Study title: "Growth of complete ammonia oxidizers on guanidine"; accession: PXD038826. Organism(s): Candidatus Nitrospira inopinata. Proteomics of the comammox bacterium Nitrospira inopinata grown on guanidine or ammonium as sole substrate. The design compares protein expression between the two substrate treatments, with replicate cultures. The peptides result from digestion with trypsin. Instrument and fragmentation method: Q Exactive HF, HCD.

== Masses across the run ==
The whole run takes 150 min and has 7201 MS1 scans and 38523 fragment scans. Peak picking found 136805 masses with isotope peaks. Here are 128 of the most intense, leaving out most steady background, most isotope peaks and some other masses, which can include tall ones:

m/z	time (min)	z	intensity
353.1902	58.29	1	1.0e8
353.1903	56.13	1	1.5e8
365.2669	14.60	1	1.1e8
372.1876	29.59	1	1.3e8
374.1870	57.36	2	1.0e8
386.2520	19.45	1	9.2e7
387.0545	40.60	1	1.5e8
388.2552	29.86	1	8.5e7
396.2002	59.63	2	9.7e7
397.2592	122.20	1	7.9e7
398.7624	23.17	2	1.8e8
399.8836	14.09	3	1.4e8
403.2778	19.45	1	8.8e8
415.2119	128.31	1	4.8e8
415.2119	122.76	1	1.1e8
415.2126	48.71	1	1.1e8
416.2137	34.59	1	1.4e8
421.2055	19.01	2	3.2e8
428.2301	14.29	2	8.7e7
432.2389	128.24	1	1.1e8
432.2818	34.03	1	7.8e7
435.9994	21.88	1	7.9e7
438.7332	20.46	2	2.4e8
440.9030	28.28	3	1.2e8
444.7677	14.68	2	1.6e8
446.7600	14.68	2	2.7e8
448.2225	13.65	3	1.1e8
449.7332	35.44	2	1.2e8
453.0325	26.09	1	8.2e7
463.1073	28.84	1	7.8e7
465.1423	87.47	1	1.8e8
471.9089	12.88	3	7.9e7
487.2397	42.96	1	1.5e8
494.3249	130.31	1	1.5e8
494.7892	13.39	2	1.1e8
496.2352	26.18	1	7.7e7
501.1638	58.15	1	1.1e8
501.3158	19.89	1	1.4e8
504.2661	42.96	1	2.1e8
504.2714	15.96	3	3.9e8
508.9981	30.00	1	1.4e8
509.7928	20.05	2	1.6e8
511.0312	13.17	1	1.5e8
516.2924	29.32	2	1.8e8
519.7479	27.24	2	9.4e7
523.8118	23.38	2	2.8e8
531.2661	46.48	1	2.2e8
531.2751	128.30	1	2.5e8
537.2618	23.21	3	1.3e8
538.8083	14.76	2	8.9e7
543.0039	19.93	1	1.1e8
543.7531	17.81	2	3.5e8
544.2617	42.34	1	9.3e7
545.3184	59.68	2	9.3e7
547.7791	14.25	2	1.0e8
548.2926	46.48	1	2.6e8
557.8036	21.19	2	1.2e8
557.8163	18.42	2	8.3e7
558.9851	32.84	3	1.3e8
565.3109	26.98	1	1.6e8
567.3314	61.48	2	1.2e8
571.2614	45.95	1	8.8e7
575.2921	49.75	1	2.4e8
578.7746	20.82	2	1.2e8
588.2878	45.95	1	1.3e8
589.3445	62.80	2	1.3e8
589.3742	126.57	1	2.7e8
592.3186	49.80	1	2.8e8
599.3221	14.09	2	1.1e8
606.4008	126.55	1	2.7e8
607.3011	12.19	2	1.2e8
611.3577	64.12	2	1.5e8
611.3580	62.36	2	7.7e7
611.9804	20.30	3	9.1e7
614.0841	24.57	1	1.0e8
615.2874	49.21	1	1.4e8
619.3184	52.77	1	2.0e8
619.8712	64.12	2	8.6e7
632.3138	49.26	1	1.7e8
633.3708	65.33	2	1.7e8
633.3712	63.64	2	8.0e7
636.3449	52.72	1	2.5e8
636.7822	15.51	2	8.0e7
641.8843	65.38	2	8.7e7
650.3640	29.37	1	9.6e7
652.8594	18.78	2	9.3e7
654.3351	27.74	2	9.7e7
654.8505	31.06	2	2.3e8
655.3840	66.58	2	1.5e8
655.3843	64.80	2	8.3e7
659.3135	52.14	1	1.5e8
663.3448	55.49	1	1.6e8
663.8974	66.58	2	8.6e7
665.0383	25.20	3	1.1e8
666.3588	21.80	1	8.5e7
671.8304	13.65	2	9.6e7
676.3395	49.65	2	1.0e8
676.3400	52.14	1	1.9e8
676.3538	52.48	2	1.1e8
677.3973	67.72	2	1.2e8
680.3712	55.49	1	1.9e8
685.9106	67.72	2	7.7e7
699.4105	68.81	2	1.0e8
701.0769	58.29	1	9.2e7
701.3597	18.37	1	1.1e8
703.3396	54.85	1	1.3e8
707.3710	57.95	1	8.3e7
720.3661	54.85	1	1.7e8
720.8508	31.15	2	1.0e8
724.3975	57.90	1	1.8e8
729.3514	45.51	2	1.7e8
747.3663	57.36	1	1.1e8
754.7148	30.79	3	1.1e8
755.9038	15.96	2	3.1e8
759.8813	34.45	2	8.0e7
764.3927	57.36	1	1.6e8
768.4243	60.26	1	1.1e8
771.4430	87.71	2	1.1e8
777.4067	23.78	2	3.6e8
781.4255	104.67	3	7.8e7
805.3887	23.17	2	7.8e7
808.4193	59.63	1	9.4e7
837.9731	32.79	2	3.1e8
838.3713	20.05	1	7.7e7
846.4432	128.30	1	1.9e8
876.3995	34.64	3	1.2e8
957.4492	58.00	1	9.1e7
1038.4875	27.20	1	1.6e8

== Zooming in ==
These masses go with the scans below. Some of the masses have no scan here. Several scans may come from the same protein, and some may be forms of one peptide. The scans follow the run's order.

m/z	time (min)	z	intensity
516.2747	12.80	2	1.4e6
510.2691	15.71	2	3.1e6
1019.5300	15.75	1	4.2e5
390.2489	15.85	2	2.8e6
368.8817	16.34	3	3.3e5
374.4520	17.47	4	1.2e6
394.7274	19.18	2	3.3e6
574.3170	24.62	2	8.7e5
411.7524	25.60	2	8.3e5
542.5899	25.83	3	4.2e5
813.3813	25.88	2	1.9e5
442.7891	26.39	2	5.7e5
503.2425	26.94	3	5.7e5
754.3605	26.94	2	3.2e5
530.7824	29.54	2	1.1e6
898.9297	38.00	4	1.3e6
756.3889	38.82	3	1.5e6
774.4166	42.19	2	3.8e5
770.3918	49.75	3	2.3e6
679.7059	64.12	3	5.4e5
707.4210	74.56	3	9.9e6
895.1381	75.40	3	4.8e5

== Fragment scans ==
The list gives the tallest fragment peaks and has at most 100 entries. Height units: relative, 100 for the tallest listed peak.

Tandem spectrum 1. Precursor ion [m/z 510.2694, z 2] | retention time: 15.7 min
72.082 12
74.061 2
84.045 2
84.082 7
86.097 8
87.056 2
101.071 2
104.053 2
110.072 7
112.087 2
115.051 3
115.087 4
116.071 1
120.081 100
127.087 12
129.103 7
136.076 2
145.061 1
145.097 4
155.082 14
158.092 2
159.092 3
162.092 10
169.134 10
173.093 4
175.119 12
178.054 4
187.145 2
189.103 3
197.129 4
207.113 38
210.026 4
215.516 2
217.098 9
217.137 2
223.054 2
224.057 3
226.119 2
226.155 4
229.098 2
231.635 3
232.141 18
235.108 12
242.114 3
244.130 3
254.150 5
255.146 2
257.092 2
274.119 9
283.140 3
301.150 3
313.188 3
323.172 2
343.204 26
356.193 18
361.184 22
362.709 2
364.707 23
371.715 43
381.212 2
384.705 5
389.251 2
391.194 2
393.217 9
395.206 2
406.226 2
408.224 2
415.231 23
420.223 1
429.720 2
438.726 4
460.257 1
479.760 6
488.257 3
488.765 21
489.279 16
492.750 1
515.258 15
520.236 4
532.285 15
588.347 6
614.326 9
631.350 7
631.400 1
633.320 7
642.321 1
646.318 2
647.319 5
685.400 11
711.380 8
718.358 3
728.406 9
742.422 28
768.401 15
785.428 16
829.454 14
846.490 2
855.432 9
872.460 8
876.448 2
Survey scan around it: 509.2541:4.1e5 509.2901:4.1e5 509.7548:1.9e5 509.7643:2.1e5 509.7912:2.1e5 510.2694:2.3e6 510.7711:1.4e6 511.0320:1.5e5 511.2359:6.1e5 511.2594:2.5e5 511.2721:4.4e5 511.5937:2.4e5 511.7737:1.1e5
Annotated peaks: y1 175.119 | y2 232.141 | y3 361.184 | y4 532.285 | y5 631.350 | y6 728.406 | y6^2+ 364.707 | y7 785.428 | y7^2+ 393.217 | y8 872.460 | b2 235.108 | b5 488.257 | y1-17 158.092 | y4-17 515.258 | y5-17 614.326 | y6-17 711.380 | y6-17^2+ 356.193 | y7-17 768.401 | y7-17^2+ 384.705 | y8-17 855.432 | b2-18 217.098 | b3-18 274.119 | b6-17 642.321 | a2 207.113 | a5 460.257 | internal-GP-28 127.087 | internal-SG 145.061 | internal-GP 155.082 | internal-PV-28 169.134 | internal-PV 197.129 | internal-SGP 242.114 | internal-GPV 254.150 | internal-K[Carbamyl]E-18 283.140 | internal-K[Carbamyl]E 301.150 | V immonium 72.082 | E-18 immonium 84.045 | R-17 immonium 112.087 | F immonium 120.081
Top hit: FSGPVK[Carbamyl]EGR
Match confidence: strong, 90%
Other possibilities: none in contention
Source protein: Putative 4-hydroxyphenylpyruvate dioxygenase (NITINOP_0953, A0A0S4KRU0, Candidatus Nitrospira)

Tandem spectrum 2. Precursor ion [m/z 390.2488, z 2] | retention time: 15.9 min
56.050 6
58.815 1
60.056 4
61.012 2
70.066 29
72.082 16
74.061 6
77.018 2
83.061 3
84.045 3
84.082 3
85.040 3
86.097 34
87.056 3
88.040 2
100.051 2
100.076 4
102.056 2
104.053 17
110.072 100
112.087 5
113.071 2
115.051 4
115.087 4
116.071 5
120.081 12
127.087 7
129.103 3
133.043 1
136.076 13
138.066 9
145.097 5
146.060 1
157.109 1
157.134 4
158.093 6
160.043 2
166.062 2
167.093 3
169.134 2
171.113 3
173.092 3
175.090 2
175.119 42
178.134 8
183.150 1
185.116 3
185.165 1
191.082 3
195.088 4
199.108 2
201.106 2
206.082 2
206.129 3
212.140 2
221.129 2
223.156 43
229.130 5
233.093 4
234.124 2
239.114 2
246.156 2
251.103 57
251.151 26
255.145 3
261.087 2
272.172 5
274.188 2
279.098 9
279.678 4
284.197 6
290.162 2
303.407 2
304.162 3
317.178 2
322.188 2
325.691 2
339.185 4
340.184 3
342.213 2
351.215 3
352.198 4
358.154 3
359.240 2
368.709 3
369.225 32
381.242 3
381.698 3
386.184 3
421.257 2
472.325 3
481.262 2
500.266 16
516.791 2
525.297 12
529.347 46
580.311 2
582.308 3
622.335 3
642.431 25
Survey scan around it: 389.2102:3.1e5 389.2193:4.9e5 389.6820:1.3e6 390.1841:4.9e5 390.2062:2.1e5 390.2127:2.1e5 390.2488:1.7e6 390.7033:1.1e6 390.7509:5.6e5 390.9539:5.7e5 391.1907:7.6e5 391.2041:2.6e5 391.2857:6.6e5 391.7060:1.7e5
Annotated peaks: y1 175.119 | y2 246.156 | y3 359.240 | y4 472.325 | y5 529.347 | y6 642.431 | b2 251.151 | b4 421.257 | y1-18 157.109 | y1-17 158.093 | y2-17 229.130 | y3-17 342.213 | b3-18 290.162 | a2 223.156 | precursor-18^2+ 381.242 | internal-LG 171.113 | internal-LGL 284.197 | L/I immonium 86.097 | H immonium 110.072 | R-17 immonium 112.087
Top hit: HLGLIAR
Match confidence: very strong, 99%
Other possibilities: none in contention
Source protein: Putative (Glutamate-ammonia-ligase) adenylyltransferase, subunit A (Modular protein) (NITINOP_1785, A0A0S4KUA4, Candidatus Nitrospira)

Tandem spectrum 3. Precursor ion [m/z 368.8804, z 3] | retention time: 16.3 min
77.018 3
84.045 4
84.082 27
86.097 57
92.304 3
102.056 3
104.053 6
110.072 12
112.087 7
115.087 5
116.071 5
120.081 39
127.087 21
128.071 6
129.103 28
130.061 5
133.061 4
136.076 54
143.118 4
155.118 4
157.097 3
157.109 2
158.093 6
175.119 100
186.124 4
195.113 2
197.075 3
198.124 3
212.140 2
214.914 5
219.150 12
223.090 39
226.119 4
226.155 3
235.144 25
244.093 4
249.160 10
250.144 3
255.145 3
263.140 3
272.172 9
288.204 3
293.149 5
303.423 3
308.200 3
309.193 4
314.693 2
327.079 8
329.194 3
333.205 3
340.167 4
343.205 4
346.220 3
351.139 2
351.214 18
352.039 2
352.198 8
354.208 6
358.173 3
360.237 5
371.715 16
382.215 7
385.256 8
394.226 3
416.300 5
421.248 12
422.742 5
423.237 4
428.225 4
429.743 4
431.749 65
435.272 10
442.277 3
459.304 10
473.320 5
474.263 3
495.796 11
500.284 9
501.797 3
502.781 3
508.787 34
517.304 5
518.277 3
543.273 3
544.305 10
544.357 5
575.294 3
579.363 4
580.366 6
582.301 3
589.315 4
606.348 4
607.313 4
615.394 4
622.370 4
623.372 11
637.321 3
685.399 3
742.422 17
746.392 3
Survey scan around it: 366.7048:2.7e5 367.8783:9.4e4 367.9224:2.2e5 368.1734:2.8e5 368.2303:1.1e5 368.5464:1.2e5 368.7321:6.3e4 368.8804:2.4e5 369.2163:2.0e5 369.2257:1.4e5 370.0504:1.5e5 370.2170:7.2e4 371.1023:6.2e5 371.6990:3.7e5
Annotated peaks: y1 175.119 | y2 272.172 | y3 385.256 | y4 500.284 | y5^2+ 314.693 | y6 685.399 | y6^2+ 343.205 | y7 742.422 | y7^2+ 371.715 | y8^2+ 421.248 | y9^2+ 502.781 | b2 263.140 | y1-18 157.109 | y1-17 158.093 | y2-17 255.145 | a2 235.144 | internal-GGKD 358.173 | K-17 immonium 84.082 | L/I immonium 86.097 | R-17 immonium 112.087 | Y immonium 136.076
Top hit: VYVGGKDIPR with an M+1 precursor
Match confidence: strong, 90%
Other possibilities: none in contention
Source protein: Small ribosomal subunit protein uS8 (rpsH, A0A0S4KTV3, Candidatus Nitrospira)

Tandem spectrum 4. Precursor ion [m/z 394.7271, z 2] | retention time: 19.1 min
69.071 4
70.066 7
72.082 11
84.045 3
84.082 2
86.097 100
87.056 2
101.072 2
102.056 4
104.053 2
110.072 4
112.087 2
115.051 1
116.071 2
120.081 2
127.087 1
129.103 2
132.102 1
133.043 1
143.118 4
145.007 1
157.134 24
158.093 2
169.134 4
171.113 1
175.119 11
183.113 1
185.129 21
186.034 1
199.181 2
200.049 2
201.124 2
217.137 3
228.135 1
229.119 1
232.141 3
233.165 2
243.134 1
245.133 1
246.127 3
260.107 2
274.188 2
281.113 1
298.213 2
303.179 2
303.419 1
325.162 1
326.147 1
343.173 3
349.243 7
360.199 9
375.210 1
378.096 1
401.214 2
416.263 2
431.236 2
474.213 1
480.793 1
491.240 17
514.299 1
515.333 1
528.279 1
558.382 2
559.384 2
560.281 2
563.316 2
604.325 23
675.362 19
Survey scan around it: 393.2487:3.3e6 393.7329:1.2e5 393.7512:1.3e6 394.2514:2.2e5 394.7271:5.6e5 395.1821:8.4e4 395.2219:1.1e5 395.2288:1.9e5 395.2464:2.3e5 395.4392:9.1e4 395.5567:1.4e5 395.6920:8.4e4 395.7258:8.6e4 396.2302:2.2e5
Annotated peaks: y1 175.119 | y2 232.141 | y3 360.199 | y4 491.240 | y4^2+ 246.127 | y5 604.325 | y6 675.362 | b2 185.129 | b3 298.213 | y1-17 158.093 | y3-17 343.173 | y4-17 474.213 | a2 157.134 | internal-LM-28 217.137 | internal-LM 245.133 | internal-MQ 260.107 | Q-17 immonium 84.045 | L/I immonium 86.097 | Q immonium 101.072 | M immonium 104.053 | R-17 immonium 112.087
Top hit: IALMQGR
Match confidence: very strong, 99%
Other possibilities: none in contention
Source protein: Putative 4-hydroxyphenylpyruvate dioxygenase (NITINOP_0953, A0A0S4KRU0, Candidatus Nitrospira)

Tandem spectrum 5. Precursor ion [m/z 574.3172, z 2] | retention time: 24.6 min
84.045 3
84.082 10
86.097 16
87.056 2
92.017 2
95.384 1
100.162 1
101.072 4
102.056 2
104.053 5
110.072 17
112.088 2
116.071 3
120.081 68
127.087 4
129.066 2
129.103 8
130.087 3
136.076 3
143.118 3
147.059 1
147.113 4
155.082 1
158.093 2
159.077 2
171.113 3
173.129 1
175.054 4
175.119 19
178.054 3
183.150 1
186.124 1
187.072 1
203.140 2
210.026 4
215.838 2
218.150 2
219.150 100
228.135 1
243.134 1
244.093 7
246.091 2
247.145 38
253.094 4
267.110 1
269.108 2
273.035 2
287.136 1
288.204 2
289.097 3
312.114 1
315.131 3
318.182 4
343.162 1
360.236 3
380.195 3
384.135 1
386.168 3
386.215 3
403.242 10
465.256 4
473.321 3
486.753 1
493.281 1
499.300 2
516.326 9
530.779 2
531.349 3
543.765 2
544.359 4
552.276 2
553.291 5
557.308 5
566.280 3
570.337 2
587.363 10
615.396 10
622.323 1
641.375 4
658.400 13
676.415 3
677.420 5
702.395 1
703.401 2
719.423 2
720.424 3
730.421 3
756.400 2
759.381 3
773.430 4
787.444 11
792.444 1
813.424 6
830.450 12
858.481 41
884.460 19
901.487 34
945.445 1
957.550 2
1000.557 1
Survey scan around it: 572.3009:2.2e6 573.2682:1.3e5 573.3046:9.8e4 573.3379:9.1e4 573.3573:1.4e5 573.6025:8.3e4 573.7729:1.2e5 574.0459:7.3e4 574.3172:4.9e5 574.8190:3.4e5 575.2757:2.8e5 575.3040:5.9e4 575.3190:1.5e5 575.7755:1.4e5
Annotated peaks: y1 175.119 | y3 403.242 | y4 516.326 | y5 587.363 | y6 658.400 | y7 773.430 | y8 830.450 | y9 901.487 | y10 1000.557 | b2 247.145 | b3 318.182 | y1-17 158.093 | y3-17 386.215 | y4-17 499.300 | y5-17 570.337 | y6-17 641.375 | y7-17 756.400 | y8-17 813.424 | y9-17 884.460 | a2 219.150 | internal-AG-28 101.072 | internal-AG 129.066 | internal-VA-28 143.118 | internal-DA-28 159.077 | internal-VA 171.113 | internal-DA 187.072 | internal-VAG 228.135 | internal-AGD 244.093 | internal-AGDA 315.131 | internal-VAGD 343.162 | L/I immonium 86.097 | R-17 immonium 112.088 | F immonium 120.081
Top hit: FVAGDAALGK[Carbamyl]R
Match confidence: strong, 90%
Other possibilities: none in contention
Source protein: Putative (Glutamate-ammonia-ligase) adenylyltransferase, subunit A (Modular protein) (NITINOP_1785, A0A0S4KUA4, Candidatus Nitrospira)

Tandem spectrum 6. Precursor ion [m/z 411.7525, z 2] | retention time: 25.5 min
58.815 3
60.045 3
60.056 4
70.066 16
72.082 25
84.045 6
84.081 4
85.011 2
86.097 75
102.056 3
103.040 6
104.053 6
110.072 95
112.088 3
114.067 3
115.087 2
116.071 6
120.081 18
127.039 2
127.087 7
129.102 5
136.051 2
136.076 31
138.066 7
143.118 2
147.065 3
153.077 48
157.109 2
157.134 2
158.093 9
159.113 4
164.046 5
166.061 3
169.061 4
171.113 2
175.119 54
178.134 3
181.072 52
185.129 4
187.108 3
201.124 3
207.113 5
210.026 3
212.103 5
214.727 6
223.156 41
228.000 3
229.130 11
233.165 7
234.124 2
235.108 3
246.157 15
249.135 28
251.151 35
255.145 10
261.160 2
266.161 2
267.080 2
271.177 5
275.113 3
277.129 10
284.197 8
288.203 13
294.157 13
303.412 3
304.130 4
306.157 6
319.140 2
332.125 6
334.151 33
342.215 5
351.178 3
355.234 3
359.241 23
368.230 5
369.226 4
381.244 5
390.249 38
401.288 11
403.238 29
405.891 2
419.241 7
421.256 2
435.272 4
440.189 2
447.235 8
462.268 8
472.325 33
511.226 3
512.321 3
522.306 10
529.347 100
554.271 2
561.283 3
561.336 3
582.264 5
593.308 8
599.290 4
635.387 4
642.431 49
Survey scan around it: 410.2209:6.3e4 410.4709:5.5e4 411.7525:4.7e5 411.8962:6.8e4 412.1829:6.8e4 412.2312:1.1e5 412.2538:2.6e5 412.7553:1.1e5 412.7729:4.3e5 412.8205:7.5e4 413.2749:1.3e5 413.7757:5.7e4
Relative to scan 2, this peptide measures about 43.01 Da heavier. Shared peaks include scan 2's y1, y2, y3, y4, y5 and y6. Shifted by that mass: that scan's b2 to 294.157.
Annotated peaks: y1 175.119 | y2 246.157 | y3 359.241 | y4 472.325 | y5 529.347 | y6 642.431 | b1 181.072 | b2 294.157 | b3 351.178 | y1-18 157.109 | y1-17 158.093 | y2-17 229.130 | y3-17 342.215 | y5-17 512.321 | a1 153.077 | a2 266.161 | precursor-17^2+ 403.238 | internal-LG-28 143.118 | internal-IA-28 157.134 | internal-LG 171.113 | internal-IA 185.129 | internal-LGL 284.197 | internal-GLIA 355.234 | L/I immonium 86.097 | H immonium 110.072 | R-17 immonium 112.088
Top hit: [Carbamyl]-HLGLIAR
Match confidence: strong, 85%
Other possibilities: other - very weak, 15%
Source protein: Putative (Glutamate-ammonia-ligase) adenylyltransferase, subunit A (Modular protein) (NITINOP_1785, A0A0S4KUA4, Candidatus Nitrospira)

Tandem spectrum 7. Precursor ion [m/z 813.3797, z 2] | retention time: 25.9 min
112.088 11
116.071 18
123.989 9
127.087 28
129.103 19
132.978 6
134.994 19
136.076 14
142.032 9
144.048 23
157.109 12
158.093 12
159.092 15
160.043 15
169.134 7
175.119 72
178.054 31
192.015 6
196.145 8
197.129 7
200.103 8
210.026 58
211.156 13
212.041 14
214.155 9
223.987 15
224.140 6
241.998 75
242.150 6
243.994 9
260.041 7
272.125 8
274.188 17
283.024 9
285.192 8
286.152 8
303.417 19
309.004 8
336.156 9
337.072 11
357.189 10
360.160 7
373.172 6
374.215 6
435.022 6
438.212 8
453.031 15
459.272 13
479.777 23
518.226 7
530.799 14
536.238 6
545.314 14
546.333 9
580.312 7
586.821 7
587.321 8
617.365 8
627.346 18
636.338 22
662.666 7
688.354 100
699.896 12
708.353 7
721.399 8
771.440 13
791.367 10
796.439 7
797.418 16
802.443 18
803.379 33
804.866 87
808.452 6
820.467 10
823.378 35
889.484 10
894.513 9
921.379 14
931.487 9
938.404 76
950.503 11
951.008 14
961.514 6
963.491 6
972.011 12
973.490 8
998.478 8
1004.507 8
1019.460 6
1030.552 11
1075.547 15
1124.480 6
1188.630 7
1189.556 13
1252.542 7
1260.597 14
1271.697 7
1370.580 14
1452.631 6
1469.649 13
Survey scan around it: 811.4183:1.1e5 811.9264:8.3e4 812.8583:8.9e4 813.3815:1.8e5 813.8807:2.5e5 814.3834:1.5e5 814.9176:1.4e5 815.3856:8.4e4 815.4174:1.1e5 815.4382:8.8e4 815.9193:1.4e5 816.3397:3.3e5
Annotated peaks: y1 175.119 | y4 374.215 | y6 688.354 | y7 803.379 | y9 1019.460 | y12 1370.580 | y13 1469.649 | b6 708.353 | b7 823.378 | b8 938.404 | b9 1124.480 | b10 1252.542 | y1-18 157.109 | y1-17 158.093 | y3-17 286.152 | y4-17 357.189 | y13-17 1452.631 | b8-17 921.379 | precursor-17^2+ 804.866 | internal-AGA 200.103 | R-17 immonium 112.088 | Y immonium 136.076 | W immonium 159.092
Top hit: RVGYMTDDWQAGAR
Match confidence: very strong, 99%
Other possibilities: none in contention
Source protein: Putative (Glutamate-ammonia-ligase) adenylyltransferase, subunit A (Modular protein) (NITINOP_1785, A0A0S4KUA4, Candidatus Nitrospira)

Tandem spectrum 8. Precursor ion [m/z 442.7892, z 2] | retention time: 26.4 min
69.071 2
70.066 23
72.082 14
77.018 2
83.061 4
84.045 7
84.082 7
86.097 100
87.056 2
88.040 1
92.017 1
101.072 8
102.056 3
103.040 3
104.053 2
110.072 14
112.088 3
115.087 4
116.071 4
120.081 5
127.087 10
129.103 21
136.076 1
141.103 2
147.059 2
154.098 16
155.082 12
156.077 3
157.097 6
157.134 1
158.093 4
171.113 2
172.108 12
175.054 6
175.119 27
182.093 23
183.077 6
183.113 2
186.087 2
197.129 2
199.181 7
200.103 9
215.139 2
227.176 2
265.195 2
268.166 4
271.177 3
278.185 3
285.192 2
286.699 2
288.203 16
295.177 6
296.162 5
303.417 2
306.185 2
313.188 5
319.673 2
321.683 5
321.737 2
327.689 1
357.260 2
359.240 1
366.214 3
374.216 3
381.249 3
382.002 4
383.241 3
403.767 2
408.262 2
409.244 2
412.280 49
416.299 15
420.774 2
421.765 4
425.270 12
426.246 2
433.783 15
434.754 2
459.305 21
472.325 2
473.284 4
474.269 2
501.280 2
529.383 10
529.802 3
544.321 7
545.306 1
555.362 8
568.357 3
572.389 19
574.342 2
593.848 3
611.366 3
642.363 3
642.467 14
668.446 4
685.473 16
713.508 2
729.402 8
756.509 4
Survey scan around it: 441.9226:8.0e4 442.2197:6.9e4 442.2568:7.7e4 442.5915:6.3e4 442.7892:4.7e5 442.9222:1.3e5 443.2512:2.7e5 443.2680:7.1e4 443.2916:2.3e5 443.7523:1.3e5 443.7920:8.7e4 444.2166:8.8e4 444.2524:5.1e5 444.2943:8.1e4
Annotated peaks: y1 175.119 | y2 288.203 | y3 459.305 | y4 572.389 | y4^2+ 286.699 | y5 685.473 | y6 756.509 | b2 200.103 | b3 313.188 | y1-17 158.093 | y2-17 271.177 | y4-17 555.362 | y4-17^2+ 278.185 | y5-17 668.446 | b2-18 182.093 | b2-17 183.077 | b3-18 295.177 | b3-17 296.162 | b4-18 408.262 | b4-17 409.244 | a1 101.072 | a2 172.108 | a3 285.192 | precursor-18^2+ 433.783 | internal-LI-28 199.181 | internal-LI 227.176 | Q-17 immonium 84.045 | L/I immonium 86.097 | R-17 immonium 112.088
Top hit: QALIK[Carbamyl]LR
Match confidence: strong, 90%
Other possibilities: none in contention
Source protein: Putative (Glutamate-ammonia-ligase) adenylyltransferase, subunit A (Modular protein) (NITINOP_1785, A0A0S4KUA4, Candidatus Nitrospira)

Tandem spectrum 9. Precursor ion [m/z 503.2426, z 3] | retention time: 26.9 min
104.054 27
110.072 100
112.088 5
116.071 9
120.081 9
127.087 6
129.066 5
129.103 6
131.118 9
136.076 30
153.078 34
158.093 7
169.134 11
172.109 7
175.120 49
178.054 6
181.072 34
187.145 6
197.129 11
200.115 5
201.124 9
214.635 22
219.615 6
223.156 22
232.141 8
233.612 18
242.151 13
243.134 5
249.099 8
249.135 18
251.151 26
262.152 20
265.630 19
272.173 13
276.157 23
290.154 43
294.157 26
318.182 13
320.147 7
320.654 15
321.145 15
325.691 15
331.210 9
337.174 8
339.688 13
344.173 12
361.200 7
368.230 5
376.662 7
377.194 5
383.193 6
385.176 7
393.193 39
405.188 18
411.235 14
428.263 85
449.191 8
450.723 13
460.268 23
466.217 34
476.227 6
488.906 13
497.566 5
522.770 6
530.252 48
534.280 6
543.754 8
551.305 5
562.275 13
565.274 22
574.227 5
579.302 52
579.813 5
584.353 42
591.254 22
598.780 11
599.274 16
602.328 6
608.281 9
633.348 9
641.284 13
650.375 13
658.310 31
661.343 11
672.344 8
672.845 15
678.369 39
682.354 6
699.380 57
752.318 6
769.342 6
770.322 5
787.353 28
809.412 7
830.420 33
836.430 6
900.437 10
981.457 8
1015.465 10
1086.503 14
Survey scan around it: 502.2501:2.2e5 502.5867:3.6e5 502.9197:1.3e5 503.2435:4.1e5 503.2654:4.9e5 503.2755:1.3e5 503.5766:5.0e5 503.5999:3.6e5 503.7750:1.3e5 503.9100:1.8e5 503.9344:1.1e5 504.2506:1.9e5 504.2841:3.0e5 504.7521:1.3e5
Annotated peaks: y1 175.120 | y2 262.152 | y3 393.193 | y4 530.252 | y4^2+ 265.630 | y5 658.310 | y6 787.353 | y7 900.437 | y7^2+ 450.723 | y8 1015.465 | y9 1086.503 | y9^2+ 543.754 | b1 181.072 | b2 294.157 | b5 608.281 | y1-17 158.093 | y5-17 641.284 | y5-18^2+ 320.654 | y5-17^2+ 321.145 | y6-18 769.342 | y6-17 770.322 | y6-18^2+ 385.176 | y10-18^2+ 598.780 | y10-17^2+ 599.274 | b3-17 405.188 | b4-17 476.227 | b5-17 591.254 | a1 153.078 | precursor-17^3+ 497.566 | M immonium 104.054 | H immonium 110.072 | R-17 immonium 112.088
Top hit: [Carbamyl]-HLQADIEQHMSR
Match confidence: strong, 90%
Other possibilities: none in contention
Source protein: Putative (Glutamate-ammonia-ligase) adenylyltransferase, subunit A (Modular protein) (NITINOP_1785, A0A0S4KUA4, Candidatus Nitrospira)

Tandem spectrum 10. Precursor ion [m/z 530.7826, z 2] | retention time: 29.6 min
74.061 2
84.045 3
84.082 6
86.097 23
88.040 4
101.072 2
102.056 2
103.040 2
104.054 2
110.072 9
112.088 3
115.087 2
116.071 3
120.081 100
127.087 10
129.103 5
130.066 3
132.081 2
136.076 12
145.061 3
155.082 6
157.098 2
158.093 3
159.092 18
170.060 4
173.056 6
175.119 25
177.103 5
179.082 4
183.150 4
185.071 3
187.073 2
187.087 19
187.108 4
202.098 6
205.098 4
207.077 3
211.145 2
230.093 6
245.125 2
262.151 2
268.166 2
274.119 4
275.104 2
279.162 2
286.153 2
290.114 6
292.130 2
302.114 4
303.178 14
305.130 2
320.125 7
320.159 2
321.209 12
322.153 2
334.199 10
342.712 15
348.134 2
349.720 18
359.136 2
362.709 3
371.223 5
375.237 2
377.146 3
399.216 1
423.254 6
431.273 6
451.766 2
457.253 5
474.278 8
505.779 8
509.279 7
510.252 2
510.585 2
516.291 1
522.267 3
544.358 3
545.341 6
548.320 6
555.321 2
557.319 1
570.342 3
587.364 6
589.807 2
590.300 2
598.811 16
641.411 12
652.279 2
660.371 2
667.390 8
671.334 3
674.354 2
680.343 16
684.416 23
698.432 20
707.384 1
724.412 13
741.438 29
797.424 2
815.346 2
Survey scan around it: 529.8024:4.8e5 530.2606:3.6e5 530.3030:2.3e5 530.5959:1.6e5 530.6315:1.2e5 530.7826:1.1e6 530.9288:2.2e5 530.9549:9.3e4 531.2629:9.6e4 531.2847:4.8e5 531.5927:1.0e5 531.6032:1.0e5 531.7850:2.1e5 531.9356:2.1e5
Annotated peaks: y1 175.119 | y2 303.178 | y3 474.278 | y4 587.364 | y5 684.416 | y5^2+ 342.712 | y6 741.438 | y6^2+ 371.223 | b2 173.056 | b3 320.125 | b4 377.146 | y1-17 158.093 | y2-17 286.153 | y3-17 457.253 | y4-17 570.342 | y5-17 667.390 | y5-17^2+ 334.199 | y6-17 724.412 | y6-17^2+ 362.709 | b3-18 302.114 | b4-18 359.136 | a1 88.040 | a2 145.061 | a3 292.130 | precursor-17^2+ 522.267 | internal-GP-28 127.087 | internal-GP 155.082 | internal-GF-28 177.103 | internal-PL-28 183.150 | internal-GF 205.098 | internal-PL 211.145 | internal-GPL 268.166 | Q-17 immonium 84.045 | L/I immonium 86.097 | Q immonium 101.072 | R-17 immonium 112.088 | F immonium 120.081
Top hit: DGFGPLK[Carbamyl]QR
Match confidence: strong, 90%
Other possibilities: none in contention
Source protein: Putative 4-hydroxyphenylpyruvate dioxygenase (NITINOP_0953, A0A0S4KRU0, Candidatus Nitrospira)

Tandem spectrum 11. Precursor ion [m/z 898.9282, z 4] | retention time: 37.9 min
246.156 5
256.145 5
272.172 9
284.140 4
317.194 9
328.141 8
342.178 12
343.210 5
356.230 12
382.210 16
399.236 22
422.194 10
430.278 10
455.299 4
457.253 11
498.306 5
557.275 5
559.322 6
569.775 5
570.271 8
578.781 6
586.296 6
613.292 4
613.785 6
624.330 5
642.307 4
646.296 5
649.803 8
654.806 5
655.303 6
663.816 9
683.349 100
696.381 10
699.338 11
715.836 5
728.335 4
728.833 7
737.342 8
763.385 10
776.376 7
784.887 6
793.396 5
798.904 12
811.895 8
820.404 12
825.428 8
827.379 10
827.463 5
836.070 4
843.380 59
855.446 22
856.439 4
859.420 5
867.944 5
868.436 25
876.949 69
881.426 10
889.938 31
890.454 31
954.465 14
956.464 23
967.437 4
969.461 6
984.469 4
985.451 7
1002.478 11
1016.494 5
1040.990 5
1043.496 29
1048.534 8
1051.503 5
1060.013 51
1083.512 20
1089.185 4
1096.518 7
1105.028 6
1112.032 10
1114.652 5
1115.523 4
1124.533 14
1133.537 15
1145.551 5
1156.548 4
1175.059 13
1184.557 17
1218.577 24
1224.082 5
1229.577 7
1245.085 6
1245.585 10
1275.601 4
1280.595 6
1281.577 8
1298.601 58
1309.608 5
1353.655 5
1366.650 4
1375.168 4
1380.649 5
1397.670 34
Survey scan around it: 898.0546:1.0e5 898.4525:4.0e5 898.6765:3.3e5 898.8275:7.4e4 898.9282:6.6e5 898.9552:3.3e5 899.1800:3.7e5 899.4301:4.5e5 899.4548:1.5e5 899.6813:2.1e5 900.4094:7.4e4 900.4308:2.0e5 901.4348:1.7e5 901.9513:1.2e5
Annotated peaks: none made
Top hit: unknown

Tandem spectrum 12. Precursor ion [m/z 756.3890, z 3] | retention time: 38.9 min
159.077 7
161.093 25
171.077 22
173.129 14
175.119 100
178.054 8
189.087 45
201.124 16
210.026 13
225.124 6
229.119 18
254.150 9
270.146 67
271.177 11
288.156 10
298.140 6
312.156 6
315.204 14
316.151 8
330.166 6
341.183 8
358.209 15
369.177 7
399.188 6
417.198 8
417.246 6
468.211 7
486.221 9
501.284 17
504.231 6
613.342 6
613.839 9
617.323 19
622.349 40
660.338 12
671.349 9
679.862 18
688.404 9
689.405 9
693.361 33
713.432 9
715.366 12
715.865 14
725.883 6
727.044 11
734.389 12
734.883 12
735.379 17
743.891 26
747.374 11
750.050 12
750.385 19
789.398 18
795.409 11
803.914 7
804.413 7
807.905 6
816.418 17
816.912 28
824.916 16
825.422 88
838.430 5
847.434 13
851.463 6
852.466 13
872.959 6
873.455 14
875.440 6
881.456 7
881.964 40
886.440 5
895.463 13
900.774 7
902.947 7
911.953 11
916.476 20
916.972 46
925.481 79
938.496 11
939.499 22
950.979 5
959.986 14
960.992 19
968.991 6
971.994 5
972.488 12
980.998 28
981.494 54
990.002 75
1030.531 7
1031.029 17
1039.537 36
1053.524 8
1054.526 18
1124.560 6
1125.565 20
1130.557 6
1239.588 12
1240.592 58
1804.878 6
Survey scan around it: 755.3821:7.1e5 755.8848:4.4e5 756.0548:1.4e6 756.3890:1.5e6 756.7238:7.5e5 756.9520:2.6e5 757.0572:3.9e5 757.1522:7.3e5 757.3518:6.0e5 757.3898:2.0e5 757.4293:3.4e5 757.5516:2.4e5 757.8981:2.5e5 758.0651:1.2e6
Annotated peaks: y1 175.119 | y8^2+ 501.284 | y10^2+ 622.349 | y11^2+ 679.862 | y12^2+ 743.891 | y13^2+ 825.422 | y14^2+ 881.964 | y15^2+ 925.481 | y16^2+ 990.002 | y16^3+ 660.338 | y17^2+ 1039.537 | y17^3+ 693.361 | y18^3+ 727.044 | b2 189.087 | b3 288.156 | b4 417.198 | b5 504.231 | y10-18^2+ 613.342 | y10-17^2+ 613.839 | y11-17^2+ 671.349 | y12-18^2+ 734.883 | y12-17^2+ 735.379 | y13-18^2+ 816.418 | y13-17^2+ 816.912 | y14-18^2+ 872.959 | y14-17^2+ 873.455 | y15-18^2+ 916.476 | y15-17^2+ 916.972 | y16-18^2+ 980.998 | y16-17^2+ 981.494 | y17-18^2+ 1030.531 | y17-17^2+ 1031.029 | b2-18 171.077 | b3-18 270.146 | b4-18 399.188 | b5-18 486.221 | a2 161.093 | precursor-18^3+ 750.050 | precursor-17^3+ 750.385 | internal-TG 159.077 | internal-TV-28 173.129 | internal-TV 201.124 | internal-VE 229.119 | internal-VES-18 298.140 | internal-TVE-18 312.156 | internal-VES 316.151 | internal-TVE 330.166
Top hit: STVESLYQDIEREQVTGRR with an M+1 precursor
Match confidence: very strong, 99%
Other possibilities: none in contention
Source protein: Putative 4-hydroxyphenylpyruvate dioxygenase (NITINOP_0953, A0A0S4KRU0, Candidatus Nitrospira)

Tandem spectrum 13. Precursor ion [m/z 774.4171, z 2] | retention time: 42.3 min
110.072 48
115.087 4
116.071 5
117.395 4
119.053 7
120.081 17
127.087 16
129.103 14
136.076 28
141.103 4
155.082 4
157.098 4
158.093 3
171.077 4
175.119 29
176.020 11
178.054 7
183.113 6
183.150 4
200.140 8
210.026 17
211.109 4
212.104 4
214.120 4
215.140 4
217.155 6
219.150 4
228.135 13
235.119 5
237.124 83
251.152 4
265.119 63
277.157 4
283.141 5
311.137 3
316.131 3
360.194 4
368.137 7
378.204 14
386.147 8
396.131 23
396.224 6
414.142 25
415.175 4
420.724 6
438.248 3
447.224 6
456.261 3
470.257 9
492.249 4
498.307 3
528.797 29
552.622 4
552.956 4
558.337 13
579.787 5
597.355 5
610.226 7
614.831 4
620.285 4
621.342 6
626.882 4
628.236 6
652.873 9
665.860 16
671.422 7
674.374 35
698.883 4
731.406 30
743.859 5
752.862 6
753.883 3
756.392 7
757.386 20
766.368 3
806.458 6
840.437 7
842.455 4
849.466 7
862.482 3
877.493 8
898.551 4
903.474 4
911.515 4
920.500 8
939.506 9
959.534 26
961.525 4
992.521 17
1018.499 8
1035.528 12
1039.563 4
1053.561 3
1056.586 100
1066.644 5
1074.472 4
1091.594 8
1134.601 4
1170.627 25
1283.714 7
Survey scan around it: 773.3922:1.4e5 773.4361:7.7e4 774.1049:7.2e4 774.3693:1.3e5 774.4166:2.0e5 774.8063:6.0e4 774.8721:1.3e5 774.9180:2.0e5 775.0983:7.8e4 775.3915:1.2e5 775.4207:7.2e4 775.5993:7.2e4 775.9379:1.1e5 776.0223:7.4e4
Annotated peaks: y2 217.155 | y8 862.482 | y9 959.534 | y10 1056.586 | y10^2+ 528.797 | y11 1170.627 | y12 1283.714 | b2 265.119 | b3 378.204 | b4 492.249 | y10-17 1039.563 | b3-18 360.194 | a2 237.124 | internal-PPSR 438.248 | F immonium 120.081 | Y immonium 136.076
Top hit: TYLNPPSRPTGFVV
Match confidence: strong, 85%
Other possibilities: other - very weak, 15%
Source protein: Protein YrdA (yrdA, A0A0S4KNV0, Candidatus Nitrospira)

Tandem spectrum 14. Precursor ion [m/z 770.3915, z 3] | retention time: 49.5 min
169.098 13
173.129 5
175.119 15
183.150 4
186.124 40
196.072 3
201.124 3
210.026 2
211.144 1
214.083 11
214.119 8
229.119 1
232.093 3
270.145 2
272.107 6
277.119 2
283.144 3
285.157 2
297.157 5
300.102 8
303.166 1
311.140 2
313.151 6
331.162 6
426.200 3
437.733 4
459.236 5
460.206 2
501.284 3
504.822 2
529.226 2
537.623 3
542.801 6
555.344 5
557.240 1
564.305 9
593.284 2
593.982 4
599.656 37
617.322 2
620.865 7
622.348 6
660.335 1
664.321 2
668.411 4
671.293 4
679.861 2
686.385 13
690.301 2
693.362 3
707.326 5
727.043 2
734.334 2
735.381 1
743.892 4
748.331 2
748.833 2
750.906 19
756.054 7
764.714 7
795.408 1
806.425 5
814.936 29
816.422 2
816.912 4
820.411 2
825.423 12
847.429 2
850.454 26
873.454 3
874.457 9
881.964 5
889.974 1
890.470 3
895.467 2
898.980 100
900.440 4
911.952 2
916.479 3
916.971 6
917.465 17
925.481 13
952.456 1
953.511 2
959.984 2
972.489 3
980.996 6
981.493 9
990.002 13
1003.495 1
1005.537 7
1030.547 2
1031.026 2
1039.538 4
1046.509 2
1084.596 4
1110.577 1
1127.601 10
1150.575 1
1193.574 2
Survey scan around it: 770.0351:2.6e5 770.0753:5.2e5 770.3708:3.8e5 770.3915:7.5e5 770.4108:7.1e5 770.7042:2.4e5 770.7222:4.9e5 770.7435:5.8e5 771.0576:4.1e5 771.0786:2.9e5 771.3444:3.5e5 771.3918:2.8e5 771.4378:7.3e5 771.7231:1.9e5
Annotated peaks: y1 175.119 | y8^2+ 501.284 | y10^2+ 622.348 | y11^2+ 679.861 | y12^2+ 743.892 | y13^2+ 825.423 | y14^2+ 881.964 | y15^2+ 925.481 | y16^2+ 990.002 | y16^3+ 660.335 | y17^2+ 1039.538 | y17^3+ 693.362 | y18^3+ 727.043 | b2 232.093 | b3 331.162 | b4 460.206 | y12-17^2+ 735.381 | y13-18^2+ 816.422 | y13-17^2+ 816.912 | y14-17^2+ 873.454 | y15-18^2+ 916.479 | y15-17^2+ 916.971 | y16-18^2+ 980.996 | y16-17^2+ 981.493 | y17-17^2+ 1031.026 | b2-18 214.083 | b3-18 313.151 | b5-18 529.226 | b16-18^2+ 952.456 | a3 303.166 | precursor-17^3+ 764.714
Top hit: [Carbamyl]-STVESLYQDIEREQVTGRR
Match confidence: strong, 85%
Other possibilities: other - very weak, 15%
Source protein: Putative 4-hydroxyphenylpyruvate dioxygenase (NITINOP_0953, A0A0S4KRU0, Candidatus Nitrospira)

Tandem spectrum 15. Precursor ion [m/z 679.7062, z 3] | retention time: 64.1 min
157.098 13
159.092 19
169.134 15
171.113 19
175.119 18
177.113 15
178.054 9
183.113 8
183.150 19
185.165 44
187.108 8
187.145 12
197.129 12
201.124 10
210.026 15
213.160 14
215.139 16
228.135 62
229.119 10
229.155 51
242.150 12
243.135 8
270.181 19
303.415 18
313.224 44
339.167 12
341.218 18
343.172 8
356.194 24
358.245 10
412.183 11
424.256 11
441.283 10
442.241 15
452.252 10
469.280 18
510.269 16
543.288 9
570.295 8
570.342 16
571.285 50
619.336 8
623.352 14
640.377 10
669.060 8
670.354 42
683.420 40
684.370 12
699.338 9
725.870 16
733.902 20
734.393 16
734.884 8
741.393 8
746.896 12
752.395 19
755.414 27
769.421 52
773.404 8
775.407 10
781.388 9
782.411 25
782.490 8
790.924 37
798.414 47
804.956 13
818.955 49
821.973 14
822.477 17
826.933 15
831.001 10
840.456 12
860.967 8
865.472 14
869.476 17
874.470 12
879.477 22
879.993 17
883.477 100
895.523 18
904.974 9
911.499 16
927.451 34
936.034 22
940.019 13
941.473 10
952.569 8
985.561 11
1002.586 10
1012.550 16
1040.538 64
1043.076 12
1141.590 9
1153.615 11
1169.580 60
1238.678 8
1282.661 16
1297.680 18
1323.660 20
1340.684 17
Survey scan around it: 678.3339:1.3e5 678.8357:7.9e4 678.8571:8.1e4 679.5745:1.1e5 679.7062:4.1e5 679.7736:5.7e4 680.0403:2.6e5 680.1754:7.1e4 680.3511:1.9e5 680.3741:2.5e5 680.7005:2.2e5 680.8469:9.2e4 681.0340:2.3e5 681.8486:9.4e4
Annotated peaks: none made
Top hit: no confident match

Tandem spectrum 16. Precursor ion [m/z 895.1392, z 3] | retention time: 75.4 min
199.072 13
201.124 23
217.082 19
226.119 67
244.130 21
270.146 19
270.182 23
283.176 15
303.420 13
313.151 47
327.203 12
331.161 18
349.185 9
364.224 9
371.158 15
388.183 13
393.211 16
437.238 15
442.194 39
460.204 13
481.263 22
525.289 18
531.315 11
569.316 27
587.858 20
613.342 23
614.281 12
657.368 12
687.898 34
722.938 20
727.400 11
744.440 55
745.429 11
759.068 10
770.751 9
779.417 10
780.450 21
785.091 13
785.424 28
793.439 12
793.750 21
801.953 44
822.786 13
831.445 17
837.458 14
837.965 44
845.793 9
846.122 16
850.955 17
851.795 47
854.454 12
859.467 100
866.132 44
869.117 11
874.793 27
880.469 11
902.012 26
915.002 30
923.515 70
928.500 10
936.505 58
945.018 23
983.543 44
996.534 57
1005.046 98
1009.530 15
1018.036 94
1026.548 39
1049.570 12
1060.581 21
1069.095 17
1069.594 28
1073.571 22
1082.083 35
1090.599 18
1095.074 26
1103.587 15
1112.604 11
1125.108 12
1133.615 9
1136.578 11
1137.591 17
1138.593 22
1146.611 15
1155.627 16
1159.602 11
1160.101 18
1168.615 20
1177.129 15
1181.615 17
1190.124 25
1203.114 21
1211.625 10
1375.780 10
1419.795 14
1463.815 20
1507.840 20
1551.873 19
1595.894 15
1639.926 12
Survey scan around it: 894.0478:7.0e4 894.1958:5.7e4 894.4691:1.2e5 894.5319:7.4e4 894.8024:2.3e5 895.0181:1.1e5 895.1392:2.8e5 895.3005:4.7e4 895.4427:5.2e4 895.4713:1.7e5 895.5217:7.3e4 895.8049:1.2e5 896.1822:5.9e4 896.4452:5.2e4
Annotated peaks: none made
Top hit: none found

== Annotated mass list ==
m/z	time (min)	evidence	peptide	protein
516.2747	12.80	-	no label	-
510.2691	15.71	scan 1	FSGPVK[Carbamyl]EGR	Putative 4-hydroxyphenylpyruvate dioxygenase (A0A0S4KRU0)
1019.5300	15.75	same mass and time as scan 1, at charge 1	FSGPVK[Carbamyl]EGR	Putative 4-hydroxyphenylpyruvate dioxygenase (A0A0S4KRU0)
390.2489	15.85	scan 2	HLGLIAR	Putative (Glutamate-ammonia-ligase) adenylyltransferase, subunit A (Modular protein) (A0A0S4KUA4)
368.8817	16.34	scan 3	VYVGGKDIPR with an M+1 precursor	rpsH
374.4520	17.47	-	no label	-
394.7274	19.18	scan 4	IALMQGR	Putative 4-hydroxyphenylpyruvate dioxygenase (A0A0S4KRU0)
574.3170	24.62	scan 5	FVAGDAALGK[Carbamyl]R	Putative (Glutamate-ammonia-ligase) adenylyltransferase, subunit A (Modular protein) (A0A0S4KUA4)
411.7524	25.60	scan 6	[Carbamyl]-HLGLIAR	Putative (Glutamate-ammonia-ligase) adenylyltransferase, subunit A (Modular protein) (A0A0S4KUA4)
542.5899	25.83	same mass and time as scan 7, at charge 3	RVGYMTDDWQAGAR	Putative (Glutamate-ammonia-ligase) adenylyltransferase, subunit A (Modular protein) (A0A0S4KUA4)
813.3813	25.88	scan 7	RVGYMTDDWQAGAR	Putative (Glutamate-ammonia-ligase) adenylyltransferase, subunit A (Modular protein) (A0A0S4KUA4)
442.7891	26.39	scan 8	QALIK[Carbamyl]LR	Putative (Glutamate-ammonia-ligase) adenylyltransferase, subunit A (Modular protein) (A0A0S4KUA4)
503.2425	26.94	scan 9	[Carbamyl]-HLQADIEQHMSR	Putative (Glutamate-ammonia-ligase) adenylyltransferase, subunit A (Modular protein) (A0A0S4KUA4)
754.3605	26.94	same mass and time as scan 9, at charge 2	[Carbamyl]-HLQADIEQHMSR	Putative (Glutamate-ammonia-ligase) adenylyltransferase, subunit A (Modular protein) (A0A0S4KUA4)
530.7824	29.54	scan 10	DGFGPLK[Carbamyl]QR	Putative 4-hydroxyphenylpyruvate dioxygenase (A0A0S4KRU0)
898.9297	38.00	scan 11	no label	-
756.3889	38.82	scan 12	STVESLYQDIEREQVTGRR with an M+1 precursor	Putative 4-hydroxyphenylpyruvate dioxygenase (A0A0S4KRU0)
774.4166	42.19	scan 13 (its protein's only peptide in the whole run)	TYLNPPSRPTGFVV	yrdA (rests on one peptide)
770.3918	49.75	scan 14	[Carbamyl]-STVESLYQDIEREQVTGRR	Putative 4-hydroxyphenylpyruvate dioxygenase (A0A0S4KRU0)
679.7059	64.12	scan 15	no label	-
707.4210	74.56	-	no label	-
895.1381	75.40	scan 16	no label	-

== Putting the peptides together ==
- Scans 1, 4, 10, 12 and 14: 4 peptides of Putative 4-hydroxyphenylpyruvate dioxygenase (NITINOP_0953, A0A0S4KRU0, Candidatus Nitrospira). These scans cover residues 58-64, 107-124 and 155-173 of its 194 residues.
- Scans 2, 5, 6, 7, 8 and 9: 5 peptides of Putative (Glutamate-ammonia-ligase) adenylyltransferase, subunit A (Modular protein) (NITINOP_1785, A0A0S4KUA4, Candidatus Nitrospira). These scans cover residues 50-56, 570-587 and 720-745 of its 757 residues.